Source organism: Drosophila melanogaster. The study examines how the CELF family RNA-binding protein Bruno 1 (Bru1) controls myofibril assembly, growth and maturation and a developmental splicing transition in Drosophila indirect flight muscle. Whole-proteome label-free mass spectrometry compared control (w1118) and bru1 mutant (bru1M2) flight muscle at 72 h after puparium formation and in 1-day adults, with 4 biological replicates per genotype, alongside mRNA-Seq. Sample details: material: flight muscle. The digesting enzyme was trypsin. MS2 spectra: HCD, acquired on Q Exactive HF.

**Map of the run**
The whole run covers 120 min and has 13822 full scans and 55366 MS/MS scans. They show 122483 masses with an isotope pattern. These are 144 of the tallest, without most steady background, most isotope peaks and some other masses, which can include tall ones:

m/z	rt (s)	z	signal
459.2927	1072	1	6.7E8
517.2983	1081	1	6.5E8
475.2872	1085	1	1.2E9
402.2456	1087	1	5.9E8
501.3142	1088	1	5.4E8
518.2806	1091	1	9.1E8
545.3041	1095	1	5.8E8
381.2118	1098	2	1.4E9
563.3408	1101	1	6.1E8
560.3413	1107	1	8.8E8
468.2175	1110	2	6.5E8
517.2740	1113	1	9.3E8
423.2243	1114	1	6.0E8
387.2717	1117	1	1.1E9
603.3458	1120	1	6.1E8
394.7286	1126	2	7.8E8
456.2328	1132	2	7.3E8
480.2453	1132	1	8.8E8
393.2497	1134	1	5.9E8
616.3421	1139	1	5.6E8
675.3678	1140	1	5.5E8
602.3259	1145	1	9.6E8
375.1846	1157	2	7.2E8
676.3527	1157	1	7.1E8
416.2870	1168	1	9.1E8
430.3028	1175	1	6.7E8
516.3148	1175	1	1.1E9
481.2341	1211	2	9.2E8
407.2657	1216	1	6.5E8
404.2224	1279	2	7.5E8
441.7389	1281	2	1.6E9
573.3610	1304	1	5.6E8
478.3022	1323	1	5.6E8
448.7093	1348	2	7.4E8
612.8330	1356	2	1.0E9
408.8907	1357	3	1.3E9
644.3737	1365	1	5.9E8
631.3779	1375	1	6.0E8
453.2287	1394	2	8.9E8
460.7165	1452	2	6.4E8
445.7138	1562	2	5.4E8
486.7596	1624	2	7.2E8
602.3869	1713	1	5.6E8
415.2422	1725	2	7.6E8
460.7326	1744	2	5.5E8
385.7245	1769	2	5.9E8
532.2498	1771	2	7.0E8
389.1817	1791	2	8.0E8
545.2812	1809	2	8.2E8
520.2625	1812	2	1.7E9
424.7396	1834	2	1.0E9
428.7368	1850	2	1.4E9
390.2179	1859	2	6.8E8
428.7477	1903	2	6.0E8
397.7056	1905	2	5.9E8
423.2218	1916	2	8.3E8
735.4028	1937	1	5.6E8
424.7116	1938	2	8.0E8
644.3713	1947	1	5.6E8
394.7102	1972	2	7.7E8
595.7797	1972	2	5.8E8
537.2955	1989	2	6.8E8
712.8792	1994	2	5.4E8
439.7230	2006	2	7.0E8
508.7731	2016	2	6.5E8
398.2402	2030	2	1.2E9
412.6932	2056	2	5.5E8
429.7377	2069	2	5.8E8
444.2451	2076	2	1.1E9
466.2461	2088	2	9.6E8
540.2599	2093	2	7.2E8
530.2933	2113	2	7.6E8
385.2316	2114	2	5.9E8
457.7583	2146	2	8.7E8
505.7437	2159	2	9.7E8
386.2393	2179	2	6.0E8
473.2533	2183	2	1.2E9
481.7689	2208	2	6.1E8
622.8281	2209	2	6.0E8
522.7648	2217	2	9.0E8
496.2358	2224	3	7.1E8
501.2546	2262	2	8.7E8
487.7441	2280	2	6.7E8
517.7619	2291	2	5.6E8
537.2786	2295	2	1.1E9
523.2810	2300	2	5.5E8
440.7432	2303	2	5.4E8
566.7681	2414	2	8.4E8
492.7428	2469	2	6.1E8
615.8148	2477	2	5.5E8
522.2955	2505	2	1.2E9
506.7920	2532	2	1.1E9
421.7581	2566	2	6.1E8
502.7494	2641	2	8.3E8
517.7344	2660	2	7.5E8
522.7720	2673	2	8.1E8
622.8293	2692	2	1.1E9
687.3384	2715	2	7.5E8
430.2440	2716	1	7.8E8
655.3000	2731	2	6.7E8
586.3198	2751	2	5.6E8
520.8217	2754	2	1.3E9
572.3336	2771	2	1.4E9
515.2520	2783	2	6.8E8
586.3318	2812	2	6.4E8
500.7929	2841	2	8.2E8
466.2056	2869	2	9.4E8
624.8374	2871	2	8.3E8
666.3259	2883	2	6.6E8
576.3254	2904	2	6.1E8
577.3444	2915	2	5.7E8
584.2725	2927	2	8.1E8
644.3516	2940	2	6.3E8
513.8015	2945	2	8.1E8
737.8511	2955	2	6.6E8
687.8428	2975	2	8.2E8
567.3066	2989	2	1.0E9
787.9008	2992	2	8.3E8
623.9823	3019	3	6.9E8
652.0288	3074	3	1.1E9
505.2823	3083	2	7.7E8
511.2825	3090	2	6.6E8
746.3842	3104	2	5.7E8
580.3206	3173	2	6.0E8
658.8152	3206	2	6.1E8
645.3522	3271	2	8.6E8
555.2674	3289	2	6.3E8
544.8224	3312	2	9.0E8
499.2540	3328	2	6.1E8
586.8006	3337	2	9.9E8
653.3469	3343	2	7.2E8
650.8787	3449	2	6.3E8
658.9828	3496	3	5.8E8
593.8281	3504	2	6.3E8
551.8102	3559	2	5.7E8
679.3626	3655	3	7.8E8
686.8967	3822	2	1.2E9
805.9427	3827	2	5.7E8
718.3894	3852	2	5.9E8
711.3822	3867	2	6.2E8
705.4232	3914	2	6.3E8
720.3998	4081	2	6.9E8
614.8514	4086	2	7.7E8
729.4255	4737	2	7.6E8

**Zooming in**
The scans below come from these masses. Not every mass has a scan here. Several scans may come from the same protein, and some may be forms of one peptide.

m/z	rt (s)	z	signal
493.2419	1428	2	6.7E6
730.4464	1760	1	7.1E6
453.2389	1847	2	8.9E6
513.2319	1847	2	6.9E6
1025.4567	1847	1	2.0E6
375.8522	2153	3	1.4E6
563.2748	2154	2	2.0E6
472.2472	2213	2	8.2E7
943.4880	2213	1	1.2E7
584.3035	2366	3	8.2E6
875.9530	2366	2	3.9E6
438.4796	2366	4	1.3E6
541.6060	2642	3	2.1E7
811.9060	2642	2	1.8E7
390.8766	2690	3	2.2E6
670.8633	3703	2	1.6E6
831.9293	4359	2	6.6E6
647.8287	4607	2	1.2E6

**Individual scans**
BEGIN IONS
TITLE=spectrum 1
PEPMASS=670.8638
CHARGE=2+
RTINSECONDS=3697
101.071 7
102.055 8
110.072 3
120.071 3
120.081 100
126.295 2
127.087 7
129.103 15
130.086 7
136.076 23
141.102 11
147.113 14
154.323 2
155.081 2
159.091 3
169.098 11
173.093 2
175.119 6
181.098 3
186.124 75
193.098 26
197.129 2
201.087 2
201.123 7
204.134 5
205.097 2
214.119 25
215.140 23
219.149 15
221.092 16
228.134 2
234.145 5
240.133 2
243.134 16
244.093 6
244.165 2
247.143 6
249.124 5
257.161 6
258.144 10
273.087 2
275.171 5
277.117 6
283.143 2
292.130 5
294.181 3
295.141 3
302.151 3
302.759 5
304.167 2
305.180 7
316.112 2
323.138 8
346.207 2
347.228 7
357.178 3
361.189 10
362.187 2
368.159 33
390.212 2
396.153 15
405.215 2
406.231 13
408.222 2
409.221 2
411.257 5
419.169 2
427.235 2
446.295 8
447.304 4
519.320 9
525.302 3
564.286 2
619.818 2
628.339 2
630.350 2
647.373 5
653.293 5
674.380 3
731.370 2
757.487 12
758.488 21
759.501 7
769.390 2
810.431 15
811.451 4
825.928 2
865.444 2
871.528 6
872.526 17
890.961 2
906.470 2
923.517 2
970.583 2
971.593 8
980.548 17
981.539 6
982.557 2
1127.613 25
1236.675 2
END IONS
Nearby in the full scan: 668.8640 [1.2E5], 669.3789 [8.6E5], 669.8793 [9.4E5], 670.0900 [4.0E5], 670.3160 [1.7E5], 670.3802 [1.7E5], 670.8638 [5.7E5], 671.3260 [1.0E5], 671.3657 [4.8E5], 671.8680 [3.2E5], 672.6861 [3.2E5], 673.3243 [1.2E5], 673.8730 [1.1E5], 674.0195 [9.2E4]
Ion assignments: 101.071 -> imm. Q; 120.081 -> imm. F; 129.103 -> y1-H2O; 130.086 -> y1-NH3; 136.076 -> imm. Y; 147.113 -> y1; 186.124 -> a2; 197.129 -> internal LT-H2O; 204.134 -> y2; 205.097 -> internal FG; 214.119 -> b2; 215.140 -> internal LT; 219.149 -> internal VF-CO; 247.143 -> internal VF; 292.130 -> internal YQ; 304.167 -> internal VFG; 305.180 -> y3; 361.189 -> b3; 405.215 -> internal LYQ; 406.231 -> y4; 519.320 -> y5; 630.350 -> y6-NH3; 647.373 -> y6; 810.431 -> y7; 923.517 -> y8; 980.548 -> y9; 1127.613 -> y10
Best hit: NVFGLYQLTTGK
Probability correct: 0.99
Alternative assignments: nothing close
Source protein: small monomeric GTPase (Sar1, Q9VD29)
Likely also present: GYFVNPTIVLSK, 2+, precursor 669.38. Ions: 221.092 -> b2; 234.145 -> y2; 347.228 -> y3; 368.159 -> b3; 446.295 -> y4; 757.487 -> y7; 871.528 -> y8

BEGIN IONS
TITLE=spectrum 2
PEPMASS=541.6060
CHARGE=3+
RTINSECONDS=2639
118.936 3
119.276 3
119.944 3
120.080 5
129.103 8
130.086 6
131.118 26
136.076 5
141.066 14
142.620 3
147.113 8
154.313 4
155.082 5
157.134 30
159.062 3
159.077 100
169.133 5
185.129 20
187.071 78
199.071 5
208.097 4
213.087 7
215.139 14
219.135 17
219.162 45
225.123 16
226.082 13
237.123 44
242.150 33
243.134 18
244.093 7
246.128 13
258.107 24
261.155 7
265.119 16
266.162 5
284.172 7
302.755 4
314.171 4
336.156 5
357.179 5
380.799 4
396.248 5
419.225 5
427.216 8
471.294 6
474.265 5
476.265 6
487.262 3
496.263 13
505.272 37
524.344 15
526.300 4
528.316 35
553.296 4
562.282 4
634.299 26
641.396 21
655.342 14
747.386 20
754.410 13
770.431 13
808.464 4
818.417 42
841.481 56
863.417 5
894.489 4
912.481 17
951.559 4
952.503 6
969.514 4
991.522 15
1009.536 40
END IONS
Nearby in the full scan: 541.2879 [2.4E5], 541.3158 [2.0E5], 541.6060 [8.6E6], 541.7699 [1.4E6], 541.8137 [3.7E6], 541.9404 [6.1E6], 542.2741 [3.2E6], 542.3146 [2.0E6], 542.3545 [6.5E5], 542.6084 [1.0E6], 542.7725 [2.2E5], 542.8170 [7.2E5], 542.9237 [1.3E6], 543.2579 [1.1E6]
Ion assignments: 129.103 -> y1-H2O; 130.086 -> y1-NH3; 147.113 -> y1; 159.077 -> a2; 187.071 -> b2; 258.107 -> b3; 266.162 -> y2-H2O; 284.172 -> y2; 314.171 -> internal ALE; 357.179 -> internal LEN; 419.225 -> y7-H2O 2+; 496.263 -> y9-H2O 2+; 505.272 -> y9 2+; 526.300 -> y4; 655.342 -> y5; 754.410 -> y6; 912.481 -> y8; 991.522 -> y9-H2O; 1009.536 -> y9
Best hit: DAALENPGTVEELHK
Probability correct: 0.99
Alternative assignments: nothing close
Source protein: Mitochondrial import receptor subunit TOM40 homolog 1 (Tom40, Q9U4L6)
Likely also present: TYAIC(+57.02)GEIR, 2+, precursor 541.77. Ions: 265.119 -> b2; 336.156 -> b3; 474.265 -> y4; 634.299 -> y5; 747.386 -> y6; 818.417 -> y7

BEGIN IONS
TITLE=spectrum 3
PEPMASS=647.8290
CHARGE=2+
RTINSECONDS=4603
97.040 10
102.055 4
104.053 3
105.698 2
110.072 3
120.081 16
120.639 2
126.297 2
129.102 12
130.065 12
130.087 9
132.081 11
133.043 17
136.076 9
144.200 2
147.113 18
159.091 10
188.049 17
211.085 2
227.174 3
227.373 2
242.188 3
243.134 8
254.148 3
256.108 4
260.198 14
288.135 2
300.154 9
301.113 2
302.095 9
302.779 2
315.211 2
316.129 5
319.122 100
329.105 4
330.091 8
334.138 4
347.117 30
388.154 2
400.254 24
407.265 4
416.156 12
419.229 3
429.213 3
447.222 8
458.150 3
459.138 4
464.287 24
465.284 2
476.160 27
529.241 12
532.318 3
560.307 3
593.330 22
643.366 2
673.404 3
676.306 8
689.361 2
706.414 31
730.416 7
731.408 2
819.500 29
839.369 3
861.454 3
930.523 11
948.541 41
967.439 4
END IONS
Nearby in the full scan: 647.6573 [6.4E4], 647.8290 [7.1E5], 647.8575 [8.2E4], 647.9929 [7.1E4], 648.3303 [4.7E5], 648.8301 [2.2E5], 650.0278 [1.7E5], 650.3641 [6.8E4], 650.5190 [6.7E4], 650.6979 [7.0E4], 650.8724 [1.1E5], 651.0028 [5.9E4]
Ion assignments: 102.055 -> imm. E; 120.081 -> imm. F; 129.102 -> y1-H2O; 130.087 -> y1-NH3; 133.043 -> a1; 147.113 -> y1; 159.091 -> imm. W; 227.174 -> internal IL; 242.188 -> y2-H2O; 243.134 -> internal EI; 260.198 -> y2; 288.135 -> internal WE-CO; 300.154 -> internal LEG; 316.129 -> internal WE; 319.122 -> a2; 329.105 -> b2-H2O; 334.138 -> internal EGF; 347.117 -> b2; 407.265 -> y3; 429.213 -> internal WEI; 447.222 -> internal LEGF; 458.150 -> b3-H2O; 464.287 -> y4; 476.160 -> b3; 593.330 -> y5; 706.414 -> y6; 819.500 -> y7; 930.523 -> y8-H2O; 948.541 -> y8
Best hit: C(+57.02)WEILEGFLK
Probability correct: 0.99
Alternative assignments: nothing close
Source protein: MIP15314p (CG16936-RA, D2NUG2)

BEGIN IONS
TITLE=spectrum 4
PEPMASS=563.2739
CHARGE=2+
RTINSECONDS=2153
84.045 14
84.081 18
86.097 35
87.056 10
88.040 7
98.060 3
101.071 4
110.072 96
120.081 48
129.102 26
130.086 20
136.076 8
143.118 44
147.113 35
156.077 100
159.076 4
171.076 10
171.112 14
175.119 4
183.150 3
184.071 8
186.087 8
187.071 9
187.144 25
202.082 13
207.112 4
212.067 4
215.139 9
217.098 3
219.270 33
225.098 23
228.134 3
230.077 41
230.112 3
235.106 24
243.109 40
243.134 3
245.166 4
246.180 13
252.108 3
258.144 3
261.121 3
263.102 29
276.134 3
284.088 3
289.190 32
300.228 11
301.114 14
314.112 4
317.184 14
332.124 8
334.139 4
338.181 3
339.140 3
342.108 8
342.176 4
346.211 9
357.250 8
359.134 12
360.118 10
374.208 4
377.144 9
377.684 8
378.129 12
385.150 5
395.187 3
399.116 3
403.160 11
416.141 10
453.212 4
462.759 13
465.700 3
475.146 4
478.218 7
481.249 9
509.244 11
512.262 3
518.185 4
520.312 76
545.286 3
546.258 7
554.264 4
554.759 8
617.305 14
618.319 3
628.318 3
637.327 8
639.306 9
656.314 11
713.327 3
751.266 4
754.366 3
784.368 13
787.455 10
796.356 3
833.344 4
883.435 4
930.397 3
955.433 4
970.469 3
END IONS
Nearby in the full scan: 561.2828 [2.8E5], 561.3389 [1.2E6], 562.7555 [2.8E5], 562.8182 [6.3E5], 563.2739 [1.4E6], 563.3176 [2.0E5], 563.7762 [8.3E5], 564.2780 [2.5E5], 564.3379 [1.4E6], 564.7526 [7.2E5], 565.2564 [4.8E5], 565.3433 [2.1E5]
Ion assignments: 84.045 -> imm. Q-NH3; 86.097 -> imm. L/I; 87.056 -> imm. N; 101.071 -> imm. Q; 110.072 -> imm. H; 120.081 -> imm. F; 143.118 -> a2; 156.077 -> y1; 171.112 -> b2; 225.098 -> y2-H2O; 243.109 -> y2; 258.144 -> b3; 339.140 -> internal SNH; 342.176 -> y3; 377.684 -> y6 2+; 453.212 -> y4-NH3; 478.218 -> y8 2+; 481.249 -> a5; 509.244 -> b5; 512.262 -> internal HFQV; 554.264 -> p-H2O 2+; 554.759 -> p-NH3 2+; 617.305 -> y5; 628.318 -> a6; 656.314 -> b6; 754.366 -> y6; 784.368 -> b7; 883.435 -> b8; 955.433 -> y8; 970.469 -> b9
Best hit: GLSNHFQVSH
Probability correct: 0.99
Alternative assignments: nothing close
Source protein: Mitochondrial import receptor subunit TOM40 homolog 1 (Tom40, Q9U4L6)

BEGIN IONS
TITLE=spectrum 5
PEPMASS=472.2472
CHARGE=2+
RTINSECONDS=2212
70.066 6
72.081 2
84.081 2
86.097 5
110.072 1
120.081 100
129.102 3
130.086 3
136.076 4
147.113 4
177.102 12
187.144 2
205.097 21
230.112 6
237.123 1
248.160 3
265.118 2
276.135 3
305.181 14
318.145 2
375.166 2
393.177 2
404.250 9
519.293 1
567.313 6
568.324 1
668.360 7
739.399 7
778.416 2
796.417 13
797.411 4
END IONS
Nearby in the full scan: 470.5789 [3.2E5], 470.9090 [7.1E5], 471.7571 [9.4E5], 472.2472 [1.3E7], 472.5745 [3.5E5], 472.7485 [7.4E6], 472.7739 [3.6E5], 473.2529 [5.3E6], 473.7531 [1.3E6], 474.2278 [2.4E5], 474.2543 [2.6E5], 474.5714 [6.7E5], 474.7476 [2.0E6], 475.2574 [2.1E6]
Ion assignments: 72.081 -> imm. V; 84.081 -> imm. K-NH3; 120.081 -> imm. F; 129.102 -> y1-H2O; 130.086 -> y1-NH3; 136.076 -> imm. Y; 147.113 -> y1; 177.102 -> a2; 205.097 -> b2; 230.112 -> internal GAT; 237.123 -> internal TY-CO; 248.160 -> y2; 265.118 -> internal TY; 276.135 -> b3; 305.181 -> y3; 393.177 -> internal GATY; 404.250 -> y4; 567.313 -> y5; 668.360 -> y6; 739.399 -> y7; 778.416 -> y8-H2O; 796.417 -> y8
Best hit: FGATYVGTK
Probability correct: 0.99
Alternative assignments: nothing close
Source protein: Mitochondrial import receptor subunit TOM40 homolog 1 (Tom40, Q9U4L6) (or a close relative)

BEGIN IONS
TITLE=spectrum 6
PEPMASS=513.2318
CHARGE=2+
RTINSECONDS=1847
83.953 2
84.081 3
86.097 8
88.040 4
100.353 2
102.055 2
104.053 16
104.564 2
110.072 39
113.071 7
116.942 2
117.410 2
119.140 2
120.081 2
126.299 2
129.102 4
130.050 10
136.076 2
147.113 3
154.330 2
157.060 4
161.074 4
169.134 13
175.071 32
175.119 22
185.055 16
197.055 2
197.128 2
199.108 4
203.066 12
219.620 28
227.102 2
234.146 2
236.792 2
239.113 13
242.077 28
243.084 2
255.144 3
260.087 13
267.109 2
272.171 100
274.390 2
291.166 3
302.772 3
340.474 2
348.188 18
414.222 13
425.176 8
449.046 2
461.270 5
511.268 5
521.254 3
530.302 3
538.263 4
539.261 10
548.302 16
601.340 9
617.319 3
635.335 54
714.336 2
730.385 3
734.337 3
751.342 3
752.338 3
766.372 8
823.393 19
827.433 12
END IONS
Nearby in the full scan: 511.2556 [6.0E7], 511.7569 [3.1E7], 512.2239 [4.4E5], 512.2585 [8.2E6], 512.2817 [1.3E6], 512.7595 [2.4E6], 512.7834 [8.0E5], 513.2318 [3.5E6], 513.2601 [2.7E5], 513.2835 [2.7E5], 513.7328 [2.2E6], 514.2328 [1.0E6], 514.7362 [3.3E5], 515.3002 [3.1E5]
Ion assignments: 84.081 -> imm. K-NH3; 86.097 -> imm. L/I; 88.040 -> a1; 104.053 -> imm. M; 129.102 -> y1-H2O; 147.113 -> y1; 175.071 -> a2; 185.055 -> b2-H2O; 203.066 -> b2; 234.146 -> y2; 242.077 -> b3-H2O; 260.087 -> b3; 291.166 -> y3; 348.188 -> y4; 461.270 -> y5; 548.302 -> y6; 617.319 -> y7-H2O; 635.335 -> y7; 766.372 -> y8; 823.393 -> y9
Best hit: DSGMSSLGGSK
Probability correct: 0.99
Alternative assignments: nothing close
Source protein: Mitochondrial import receptor subunit TOM22 homolog (mge, Q9VZL1)

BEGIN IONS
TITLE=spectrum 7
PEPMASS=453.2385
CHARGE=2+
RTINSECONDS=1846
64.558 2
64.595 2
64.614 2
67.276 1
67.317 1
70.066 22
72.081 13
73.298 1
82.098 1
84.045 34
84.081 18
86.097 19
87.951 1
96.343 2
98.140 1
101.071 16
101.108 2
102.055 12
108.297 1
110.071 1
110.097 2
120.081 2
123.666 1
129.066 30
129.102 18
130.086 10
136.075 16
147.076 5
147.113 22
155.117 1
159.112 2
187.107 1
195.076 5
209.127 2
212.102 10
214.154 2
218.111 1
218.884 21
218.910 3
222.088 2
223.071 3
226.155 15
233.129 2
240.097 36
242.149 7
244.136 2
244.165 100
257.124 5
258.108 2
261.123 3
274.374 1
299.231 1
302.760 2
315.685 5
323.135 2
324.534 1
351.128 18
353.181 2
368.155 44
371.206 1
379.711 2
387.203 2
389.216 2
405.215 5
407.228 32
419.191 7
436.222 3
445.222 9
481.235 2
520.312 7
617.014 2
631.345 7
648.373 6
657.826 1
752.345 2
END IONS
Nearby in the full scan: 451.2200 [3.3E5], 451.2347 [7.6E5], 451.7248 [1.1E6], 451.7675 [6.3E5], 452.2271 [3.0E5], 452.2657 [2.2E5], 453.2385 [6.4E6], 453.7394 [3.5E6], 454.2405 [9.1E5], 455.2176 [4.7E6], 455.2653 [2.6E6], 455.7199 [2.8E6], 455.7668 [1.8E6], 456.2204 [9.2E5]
Ion assignments: 70.066 -> imm. P; 84.045 -> imm. E-H2O; 84.081 -> imm. K-NH3; 86.097 -> imm. L/I; 101.071 -> imm. Q; 101.108 -> imm. K; 102.055 -> a1; 129.102 -> y1-H2O; 130.086 -> y1-NH3; 136.075 -> imm. Y; 147.113 -> y1; 214.154 -> internal QL-CO; 226.155 -> y2-H2O; 233.129 -> internal YP-CO; 240.097 -> b2-H2O; 242.149 -> internal QL; 244.165 -> y2; 257.124 -> internal QQ; 258.108 -> b2; 261.123 -> internal YP; 368.155 -> b3-H2O; 389.216 -> y3-H2O; 405.215 -> internal QLY; 407.228 -> y3; 481.235 -> b4-H2O; 520.312 -> y4; 631.345 -> y5-NH3; 648.373 -> y5
Best hit: EQQLYPK
Probability correct: 0.99
Alternative assignments: nothing close
Source protein: MIP15314p (CG16936-RA, D2NUG2)

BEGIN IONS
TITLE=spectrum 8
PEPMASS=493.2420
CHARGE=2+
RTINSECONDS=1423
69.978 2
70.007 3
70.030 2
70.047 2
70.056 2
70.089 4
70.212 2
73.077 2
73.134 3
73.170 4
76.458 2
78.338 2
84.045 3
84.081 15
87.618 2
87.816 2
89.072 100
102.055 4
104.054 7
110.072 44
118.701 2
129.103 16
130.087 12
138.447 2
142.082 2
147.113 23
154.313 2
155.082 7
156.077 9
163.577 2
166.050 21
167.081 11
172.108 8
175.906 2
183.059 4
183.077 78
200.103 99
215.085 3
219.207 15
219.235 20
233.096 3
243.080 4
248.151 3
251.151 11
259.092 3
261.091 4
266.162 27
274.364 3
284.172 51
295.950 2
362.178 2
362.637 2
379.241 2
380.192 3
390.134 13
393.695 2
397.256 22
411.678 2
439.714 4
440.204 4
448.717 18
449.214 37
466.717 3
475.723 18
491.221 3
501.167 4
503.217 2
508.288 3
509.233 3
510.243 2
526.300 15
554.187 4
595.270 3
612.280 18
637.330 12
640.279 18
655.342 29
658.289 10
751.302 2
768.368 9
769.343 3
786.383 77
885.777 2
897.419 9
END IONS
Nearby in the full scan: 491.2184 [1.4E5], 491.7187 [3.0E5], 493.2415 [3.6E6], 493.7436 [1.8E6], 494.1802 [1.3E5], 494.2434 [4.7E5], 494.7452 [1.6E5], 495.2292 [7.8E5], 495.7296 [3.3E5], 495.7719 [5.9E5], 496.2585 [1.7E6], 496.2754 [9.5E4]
Ion assignments: 84.045 -> imm. E-H2O; 84.081 -> imm. K-NH3; 102.055 -> imm. E; 104.054 -> imm. M; 110.072 -> imm. H; 129.103 -> y1-H2O; 130.087 -> y1-NH3; 147.113 -> y1; 172.108 -> a2; 183.077 -> b2-NH3; 200.103 -> b2; 233.096 -> internal ME-CO; 243.080 -> internal ME-H2O; 251.151 -> internal LH; 259.092 -> internal EE; 261.091 -> internal ME; 266.162 -> y2-H2O; 284.172 -> y2; 380.192 -> internal ELH; 390.134 -> internal MEE; 393.695 -> y6 2+; 397.256 -> y3; 411.678 -> b7-NH3 2+; 448.717 -> y7-H2O 2+; 449.214 -> y7-NH3 2+; 503.217 -> internal MEEL; 508.288 -> y4-H2O; 509.233 -> internal EELH; 526.300 -> y4; 637.330 -> y5-H2O; 655.342 -> y5; 768.368 -> y6-H2O; 786.383 -> y6; 897.419 -> y7-NH3
Best hit: AQMEELHK
Probability correct: 0.99
Alternative assignments: nothing close
Source protein: Mitochondrial import receptor subunit TOM22 homolog (mge, Q9VZL1)

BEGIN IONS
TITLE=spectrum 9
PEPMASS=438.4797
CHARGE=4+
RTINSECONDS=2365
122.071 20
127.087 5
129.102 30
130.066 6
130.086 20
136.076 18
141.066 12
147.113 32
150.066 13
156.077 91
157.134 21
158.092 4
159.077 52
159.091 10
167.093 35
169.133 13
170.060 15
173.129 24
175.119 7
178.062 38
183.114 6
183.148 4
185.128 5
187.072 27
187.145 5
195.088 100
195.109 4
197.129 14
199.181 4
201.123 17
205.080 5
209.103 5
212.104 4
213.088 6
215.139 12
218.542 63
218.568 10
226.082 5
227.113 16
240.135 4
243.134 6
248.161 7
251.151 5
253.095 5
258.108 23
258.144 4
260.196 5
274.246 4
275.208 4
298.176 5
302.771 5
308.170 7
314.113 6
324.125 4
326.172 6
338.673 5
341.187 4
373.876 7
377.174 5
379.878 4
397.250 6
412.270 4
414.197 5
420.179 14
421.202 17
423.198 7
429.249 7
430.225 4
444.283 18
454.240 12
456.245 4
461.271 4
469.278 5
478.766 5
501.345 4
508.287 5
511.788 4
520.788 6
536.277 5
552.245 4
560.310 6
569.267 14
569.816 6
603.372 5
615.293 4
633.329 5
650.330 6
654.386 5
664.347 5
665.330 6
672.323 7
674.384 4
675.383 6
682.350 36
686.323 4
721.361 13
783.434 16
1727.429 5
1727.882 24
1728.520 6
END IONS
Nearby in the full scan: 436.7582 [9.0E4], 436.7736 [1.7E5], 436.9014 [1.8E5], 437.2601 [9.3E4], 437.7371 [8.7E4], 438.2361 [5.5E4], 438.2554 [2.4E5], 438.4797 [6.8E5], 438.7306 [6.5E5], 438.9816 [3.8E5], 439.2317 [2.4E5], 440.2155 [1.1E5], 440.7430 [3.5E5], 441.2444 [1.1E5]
Compared with scan 2, this peptide measures about 128.09 Da heavier. Shared peaks include that scan's b2, b3 and y1. Moved by the same mass: scan 2's y2 to 412.270 (y3 here), y4 to 654.386 (y5 here), y5 to 783.434 (y6 here).
Ion assignments: 129.102 -> y1-H2O; 130.086 -> y1-NH3; 147.113 -> y1; 159.077 -> a2; 187.072 -> b2; 258.108 -> b3; 275.208 -> y2; 379.878 -> y10 3+; 412.270 -> y3; 511.788 -> y9-H2O 2+; 520.788 -> y9 2+; 560.310 -> y10-H2O 2+; 654.386 -> y5; 682.350 -> y12-NH3 2+; 783.434 -> y6
Best hit: DAALENPGTVEELHKK
Probability correct: 0.99
Alternative assignments: nothing close
Source protein: Mitochondrial import receptor subunit TOM40 homolog 1 (Tom40, Q9U4L6)

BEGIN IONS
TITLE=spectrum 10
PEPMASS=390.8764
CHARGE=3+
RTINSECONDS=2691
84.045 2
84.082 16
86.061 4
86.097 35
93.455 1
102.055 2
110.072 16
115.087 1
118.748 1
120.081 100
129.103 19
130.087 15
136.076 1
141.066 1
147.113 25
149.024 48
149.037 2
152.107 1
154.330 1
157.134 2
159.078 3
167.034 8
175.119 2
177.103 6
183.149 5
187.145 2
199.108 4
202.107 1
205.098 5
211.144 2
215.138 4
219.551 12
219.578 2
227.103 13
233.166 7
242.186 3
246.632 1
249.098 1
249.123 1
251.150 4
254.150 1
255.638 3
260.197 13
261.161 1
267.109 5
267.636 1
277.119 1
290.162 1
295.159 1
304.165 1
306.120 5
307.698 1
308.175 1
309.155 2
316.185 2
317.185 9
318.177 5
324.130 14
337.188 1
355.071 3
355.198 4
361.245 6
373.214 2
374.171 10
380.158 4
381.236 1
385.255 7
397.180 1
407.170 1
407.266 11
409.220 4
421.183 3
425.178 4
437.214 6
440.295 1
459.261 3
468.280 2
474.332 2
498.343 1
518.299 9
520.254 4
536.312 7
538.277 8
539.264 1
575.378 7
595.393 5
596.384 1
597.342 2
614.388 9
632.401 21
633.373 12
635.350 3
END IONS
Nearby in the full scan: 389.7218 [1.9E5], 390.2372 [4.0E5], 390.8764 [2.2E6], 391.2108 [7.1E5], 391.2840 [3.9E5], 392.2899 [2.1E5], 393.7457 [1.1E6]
Ion assignments: 84.045 -> imm. E-H2O; 84.082 -> imm. K-NH3; 86.097 -> imm. L/I; 102.055 -> imm. E; 110.072 -> imm. H; 120.081 -> imm. F; 129.103 -> y1-H2O; 130.087 -> y1-NH3; 147.113 -> y1; 159.078 -> a2; 187.145 -> internal LT-CO; 199.108 -> internal TP; 215.138 -> internal LT; 227.103 -> internal PE; 233.166 -> internal FL-CO; 242.186 -> y2-H2O; 249.098 -> internal EH-H2O; 249.123 -> internal EF-CO; 251.150 -> internal HL; 260.197 -> y2; 261.161 -> internal FL; 267.109 -> internal EH; 277.119 -> internal EF; 306.120 -> b3-H2O; 308.175 -> y5-H2O 2+; 309.155 -> b6-H2O 2+; 317.185 -> y5 2+; 324.130 -> b3; 374.171 -> internal PEF; 407.266 -> y3; 409.220 -> a4; 437.214 -> b4; 518.299 -> y4-H2O; 520.254 -> b5-H2O; 536.312 -> y4
Best hit: GEHLTPEFLK
Probability correct: 0.99
Alternative assignments: nothing close
Source protein: MIP15314p (CG16936-RA, D2NUG2)

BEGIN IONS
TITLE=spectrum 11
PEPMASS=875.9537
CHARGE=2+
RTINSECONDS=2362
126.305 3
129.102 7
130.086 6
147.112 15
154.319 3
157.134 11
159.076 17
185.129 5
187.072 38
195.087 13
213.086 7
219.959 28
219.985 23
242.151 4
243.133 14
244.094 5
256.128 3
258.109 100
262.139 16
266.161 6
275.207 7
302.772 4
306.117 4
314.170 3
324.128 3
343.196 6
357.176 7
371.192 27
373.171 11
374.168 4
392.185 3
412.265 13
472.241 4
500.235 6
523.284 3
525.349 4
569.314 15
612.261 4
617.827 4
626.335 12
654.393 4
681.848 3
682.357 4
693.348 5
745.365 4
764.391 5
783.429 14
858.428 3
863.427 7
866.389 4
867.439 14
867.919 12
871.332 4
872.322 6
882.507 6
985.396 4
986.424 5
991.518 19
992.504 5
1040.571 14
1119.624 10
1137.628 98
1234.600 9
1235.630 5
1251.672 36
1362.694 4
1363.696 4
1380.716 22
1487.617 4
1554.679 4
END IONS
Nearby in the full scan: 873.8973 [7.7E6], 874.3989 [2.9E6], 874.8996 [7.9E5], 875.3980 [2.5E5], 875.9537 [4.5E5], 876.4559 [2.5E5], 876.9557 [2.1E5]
Same neutral mass as scan 9, at another charge and at about the same time. Shared peaks include scan 9's b2, b3, y1, y2, y3, y5 and y6.
Ion assignments: 129.102 -> y1-H2O; 130.086 -> y1-NH3; 147.112 -> y1; 157.134 -> internal AL-CO; 159.076 -> a2; 185.129 -> internal AL; 187.072 -> b2; 243.133 -> internal LE; 244.094 -> internal EN; 256.128 -> internal PGT; 258.109 -> b3; 266.161 -> internal HK; 275.207 -> y2; 314.170 -> internal ALE; 343.196 -> a4; 357.176 -> internal LEN; 371.192 -> b4; 412.265 -> y3; 472.241 -> a5; 500.235 -> b5; 525.349 -> y4; 569.314 -> y10 2+; 617.827 -> y11-NH3 2+; 626.335 -> y11 2+; 654.393 -> y5; 681.848 -> y12-H2O 2+; 682.357 -> y12-NH3 2+; 783.429 -> y6; 867.439 -> p-NH3 2+; 882.507 -> y7; 1040.571 -> y9; 1119.624 -> y10-H2O; 1137.628 -> y10; 1251.672 -> y11; 1362.694 -> y12-H2O; 1363.696 -> y12-NH3; 1380.716 -> y12
Best hit: DAALENPGTVEELHKK
Probability correct: 0.99
Alternative assignments: nothing close
Source protein: Mitochondrial import receptor subunit TOM40 homolog 1 (Tom40, Q9U4L6)

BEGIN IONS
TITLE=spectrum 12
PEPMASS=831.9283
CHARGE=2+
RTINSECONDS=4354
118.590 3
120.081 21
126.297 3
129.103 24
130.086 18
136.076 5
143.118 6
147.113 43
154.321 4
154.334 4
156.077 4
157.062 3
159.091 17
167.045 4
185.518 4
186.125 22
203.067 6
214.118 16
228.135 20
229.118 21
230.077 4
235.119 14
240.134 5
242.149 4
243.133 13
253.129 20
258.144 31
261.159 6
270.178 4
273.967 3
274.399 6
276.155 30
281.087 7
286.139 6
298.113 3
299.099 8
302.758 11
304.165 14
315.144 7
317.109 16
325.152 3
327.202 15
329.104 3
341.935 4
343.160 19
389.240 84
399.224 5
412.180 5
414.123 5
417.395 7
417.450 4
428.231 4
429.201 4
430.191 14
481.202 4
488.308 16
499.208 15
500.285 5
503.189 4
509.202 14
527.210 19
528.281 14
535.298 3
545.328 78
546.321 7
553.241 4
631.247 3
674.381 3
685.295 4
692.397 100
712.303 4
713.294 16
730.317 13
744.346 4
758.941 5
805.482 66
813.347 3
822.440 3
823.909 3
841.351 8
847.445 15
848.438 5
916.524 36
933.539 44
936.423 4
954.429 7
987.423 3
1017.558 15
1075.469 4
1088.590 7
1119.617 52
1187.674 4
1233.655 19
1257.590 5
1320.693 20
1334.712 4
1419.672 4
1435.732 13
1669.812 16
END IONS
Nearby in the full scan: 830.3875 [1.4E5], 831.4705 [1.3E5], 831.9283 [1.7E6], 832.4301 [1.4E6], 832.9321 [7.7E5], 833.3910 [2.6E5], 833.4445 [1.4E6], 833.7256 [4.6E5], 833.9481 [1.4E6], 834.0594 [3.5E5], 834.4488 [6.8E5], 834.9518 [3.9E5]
Ion assignments: 120.081 -> imm. F; 129.103 -> y1-H2O; 130.086 -> y1-NH3; 147.113 -> y1; 159.091 -> imm. W; 203.067 -> internal DS; 228.135 -> b3; 229.118 -> internal ID; 242.149 -> internal QI; 243.133 -> internal LE; 258.144 -> y2-H2O; 261.159 -> internal IF; 276.155 -> y2; 286.139 -> internal GID; 299.099 -> internal DSN-H2O; 304.165 -> internal FGV; 315.144 -> internal WQ; 317.109 -> internal DSN; 325.152 -> b4-H2O; 343.160 -> b4; 389.240 -> y3; 399.224 -> internal GVLE; 412.180 -> b5-H2O; 428.231 -> internal WQI; 430.191 -> b5; 488.308 -> y4; 503.189 -> internal DSNW; 527.210 -> b6-NH3; 545.328 -> y5; 674.381 -> y6-H2O; 692.397 -> y6; 712.303 -> b7-H2O; 713.294 -> b7-NH3; 730.317 -> b7; 805.482 -> y7; 841.351 -> b8-NH3; 933.539 -> y8; 954.429 -> b9-NH3; 1119.617 -> y9; 1233.655 -> y10; 1257.590 -> b12-NH3; 1320.693 -> y11; 1435.732 -> y12
Best hit: GGIDSNWQIFGVLEK
Probability correct: 0.99
Alternative assignments: nothing close
Source protein: Mitochondrial import receptor subunit TOM40 homolog 1 (Tom40, Q9U4L6)
Likely also present: NVIFVAGLGGIGLDTSK, 2+, precursor 830.97. Ions: 214.118 -> b2; 327.202 -> b3; 847.445 -> y9; 1017.558 -> y11; 1088.590 -> y12

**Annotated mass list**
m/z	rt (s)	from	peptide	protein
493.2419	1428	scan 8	AQMEELHK	mge
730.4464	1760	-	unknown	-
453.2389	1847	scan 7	EQQLYPK	MIP15314p (D2NUG2)
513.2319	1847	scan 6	DSGMSSLGGSK	mge
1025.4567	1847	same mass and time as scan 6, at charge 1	DSGMSSLGGSK	mge
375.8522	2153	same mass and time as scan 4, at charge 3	GLSNHFQVSH	Tom40
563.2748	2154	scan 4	GLSNHFQVSH	Tom40
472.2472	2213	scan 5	FGATYVGTK	Tom40 (or a close relative)
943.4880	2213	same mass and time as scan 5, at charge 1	FGATYVGTK	Tom40 (or a close relative)
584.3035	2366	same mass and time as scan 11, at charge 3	DAALENPGTVEELHKK	Tom40
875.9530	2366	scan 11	DAALENPGTVEELHKK	Tom40
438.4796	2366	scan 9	DAALENPGTVEELHKK	Tom40
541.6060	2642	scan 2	DAALENPGTVEELHK	Tom40
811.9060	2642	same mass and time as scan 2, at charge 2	DAALENPGTVEELHK	Tom40
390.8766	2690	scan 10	GEHLTPEFLK	MIP15314p (D2NUG2)
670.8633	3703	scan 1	NVFGLYQLTTGK	Sar1
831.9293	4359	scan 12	GGIDSNWQIFGVLEK	Tom40
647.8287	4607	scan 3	C(+57.02)WEILEGFLK	MIP15314p (D2NUG2)

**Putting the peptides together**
- Scans 2, 4, 5, 9, 11 and 12: 5 peptides of Mitochondrial import receptor subunit TOM40 homolog 1 (Tom40, Q9U4L6). These scans cover residues 54-69, 88-97, 111-119 and 299-313 of its 344 residues. 1 of the peptides could also come from a close relative.
- Scans 3, 7 and 10: 3 peptides of MIP15314p (CG16936-RA, D2NUG2). These scans cover residues 56-65, 100-106 and 155-164 of its 240 residues.
- Scans 6 and 8: 2 peptides of Mitochondrial import receptor subunit TOM22 homolog (mge, Q9VZL1). These scans cover residues 13-23 and 114-121 of its 148 residues.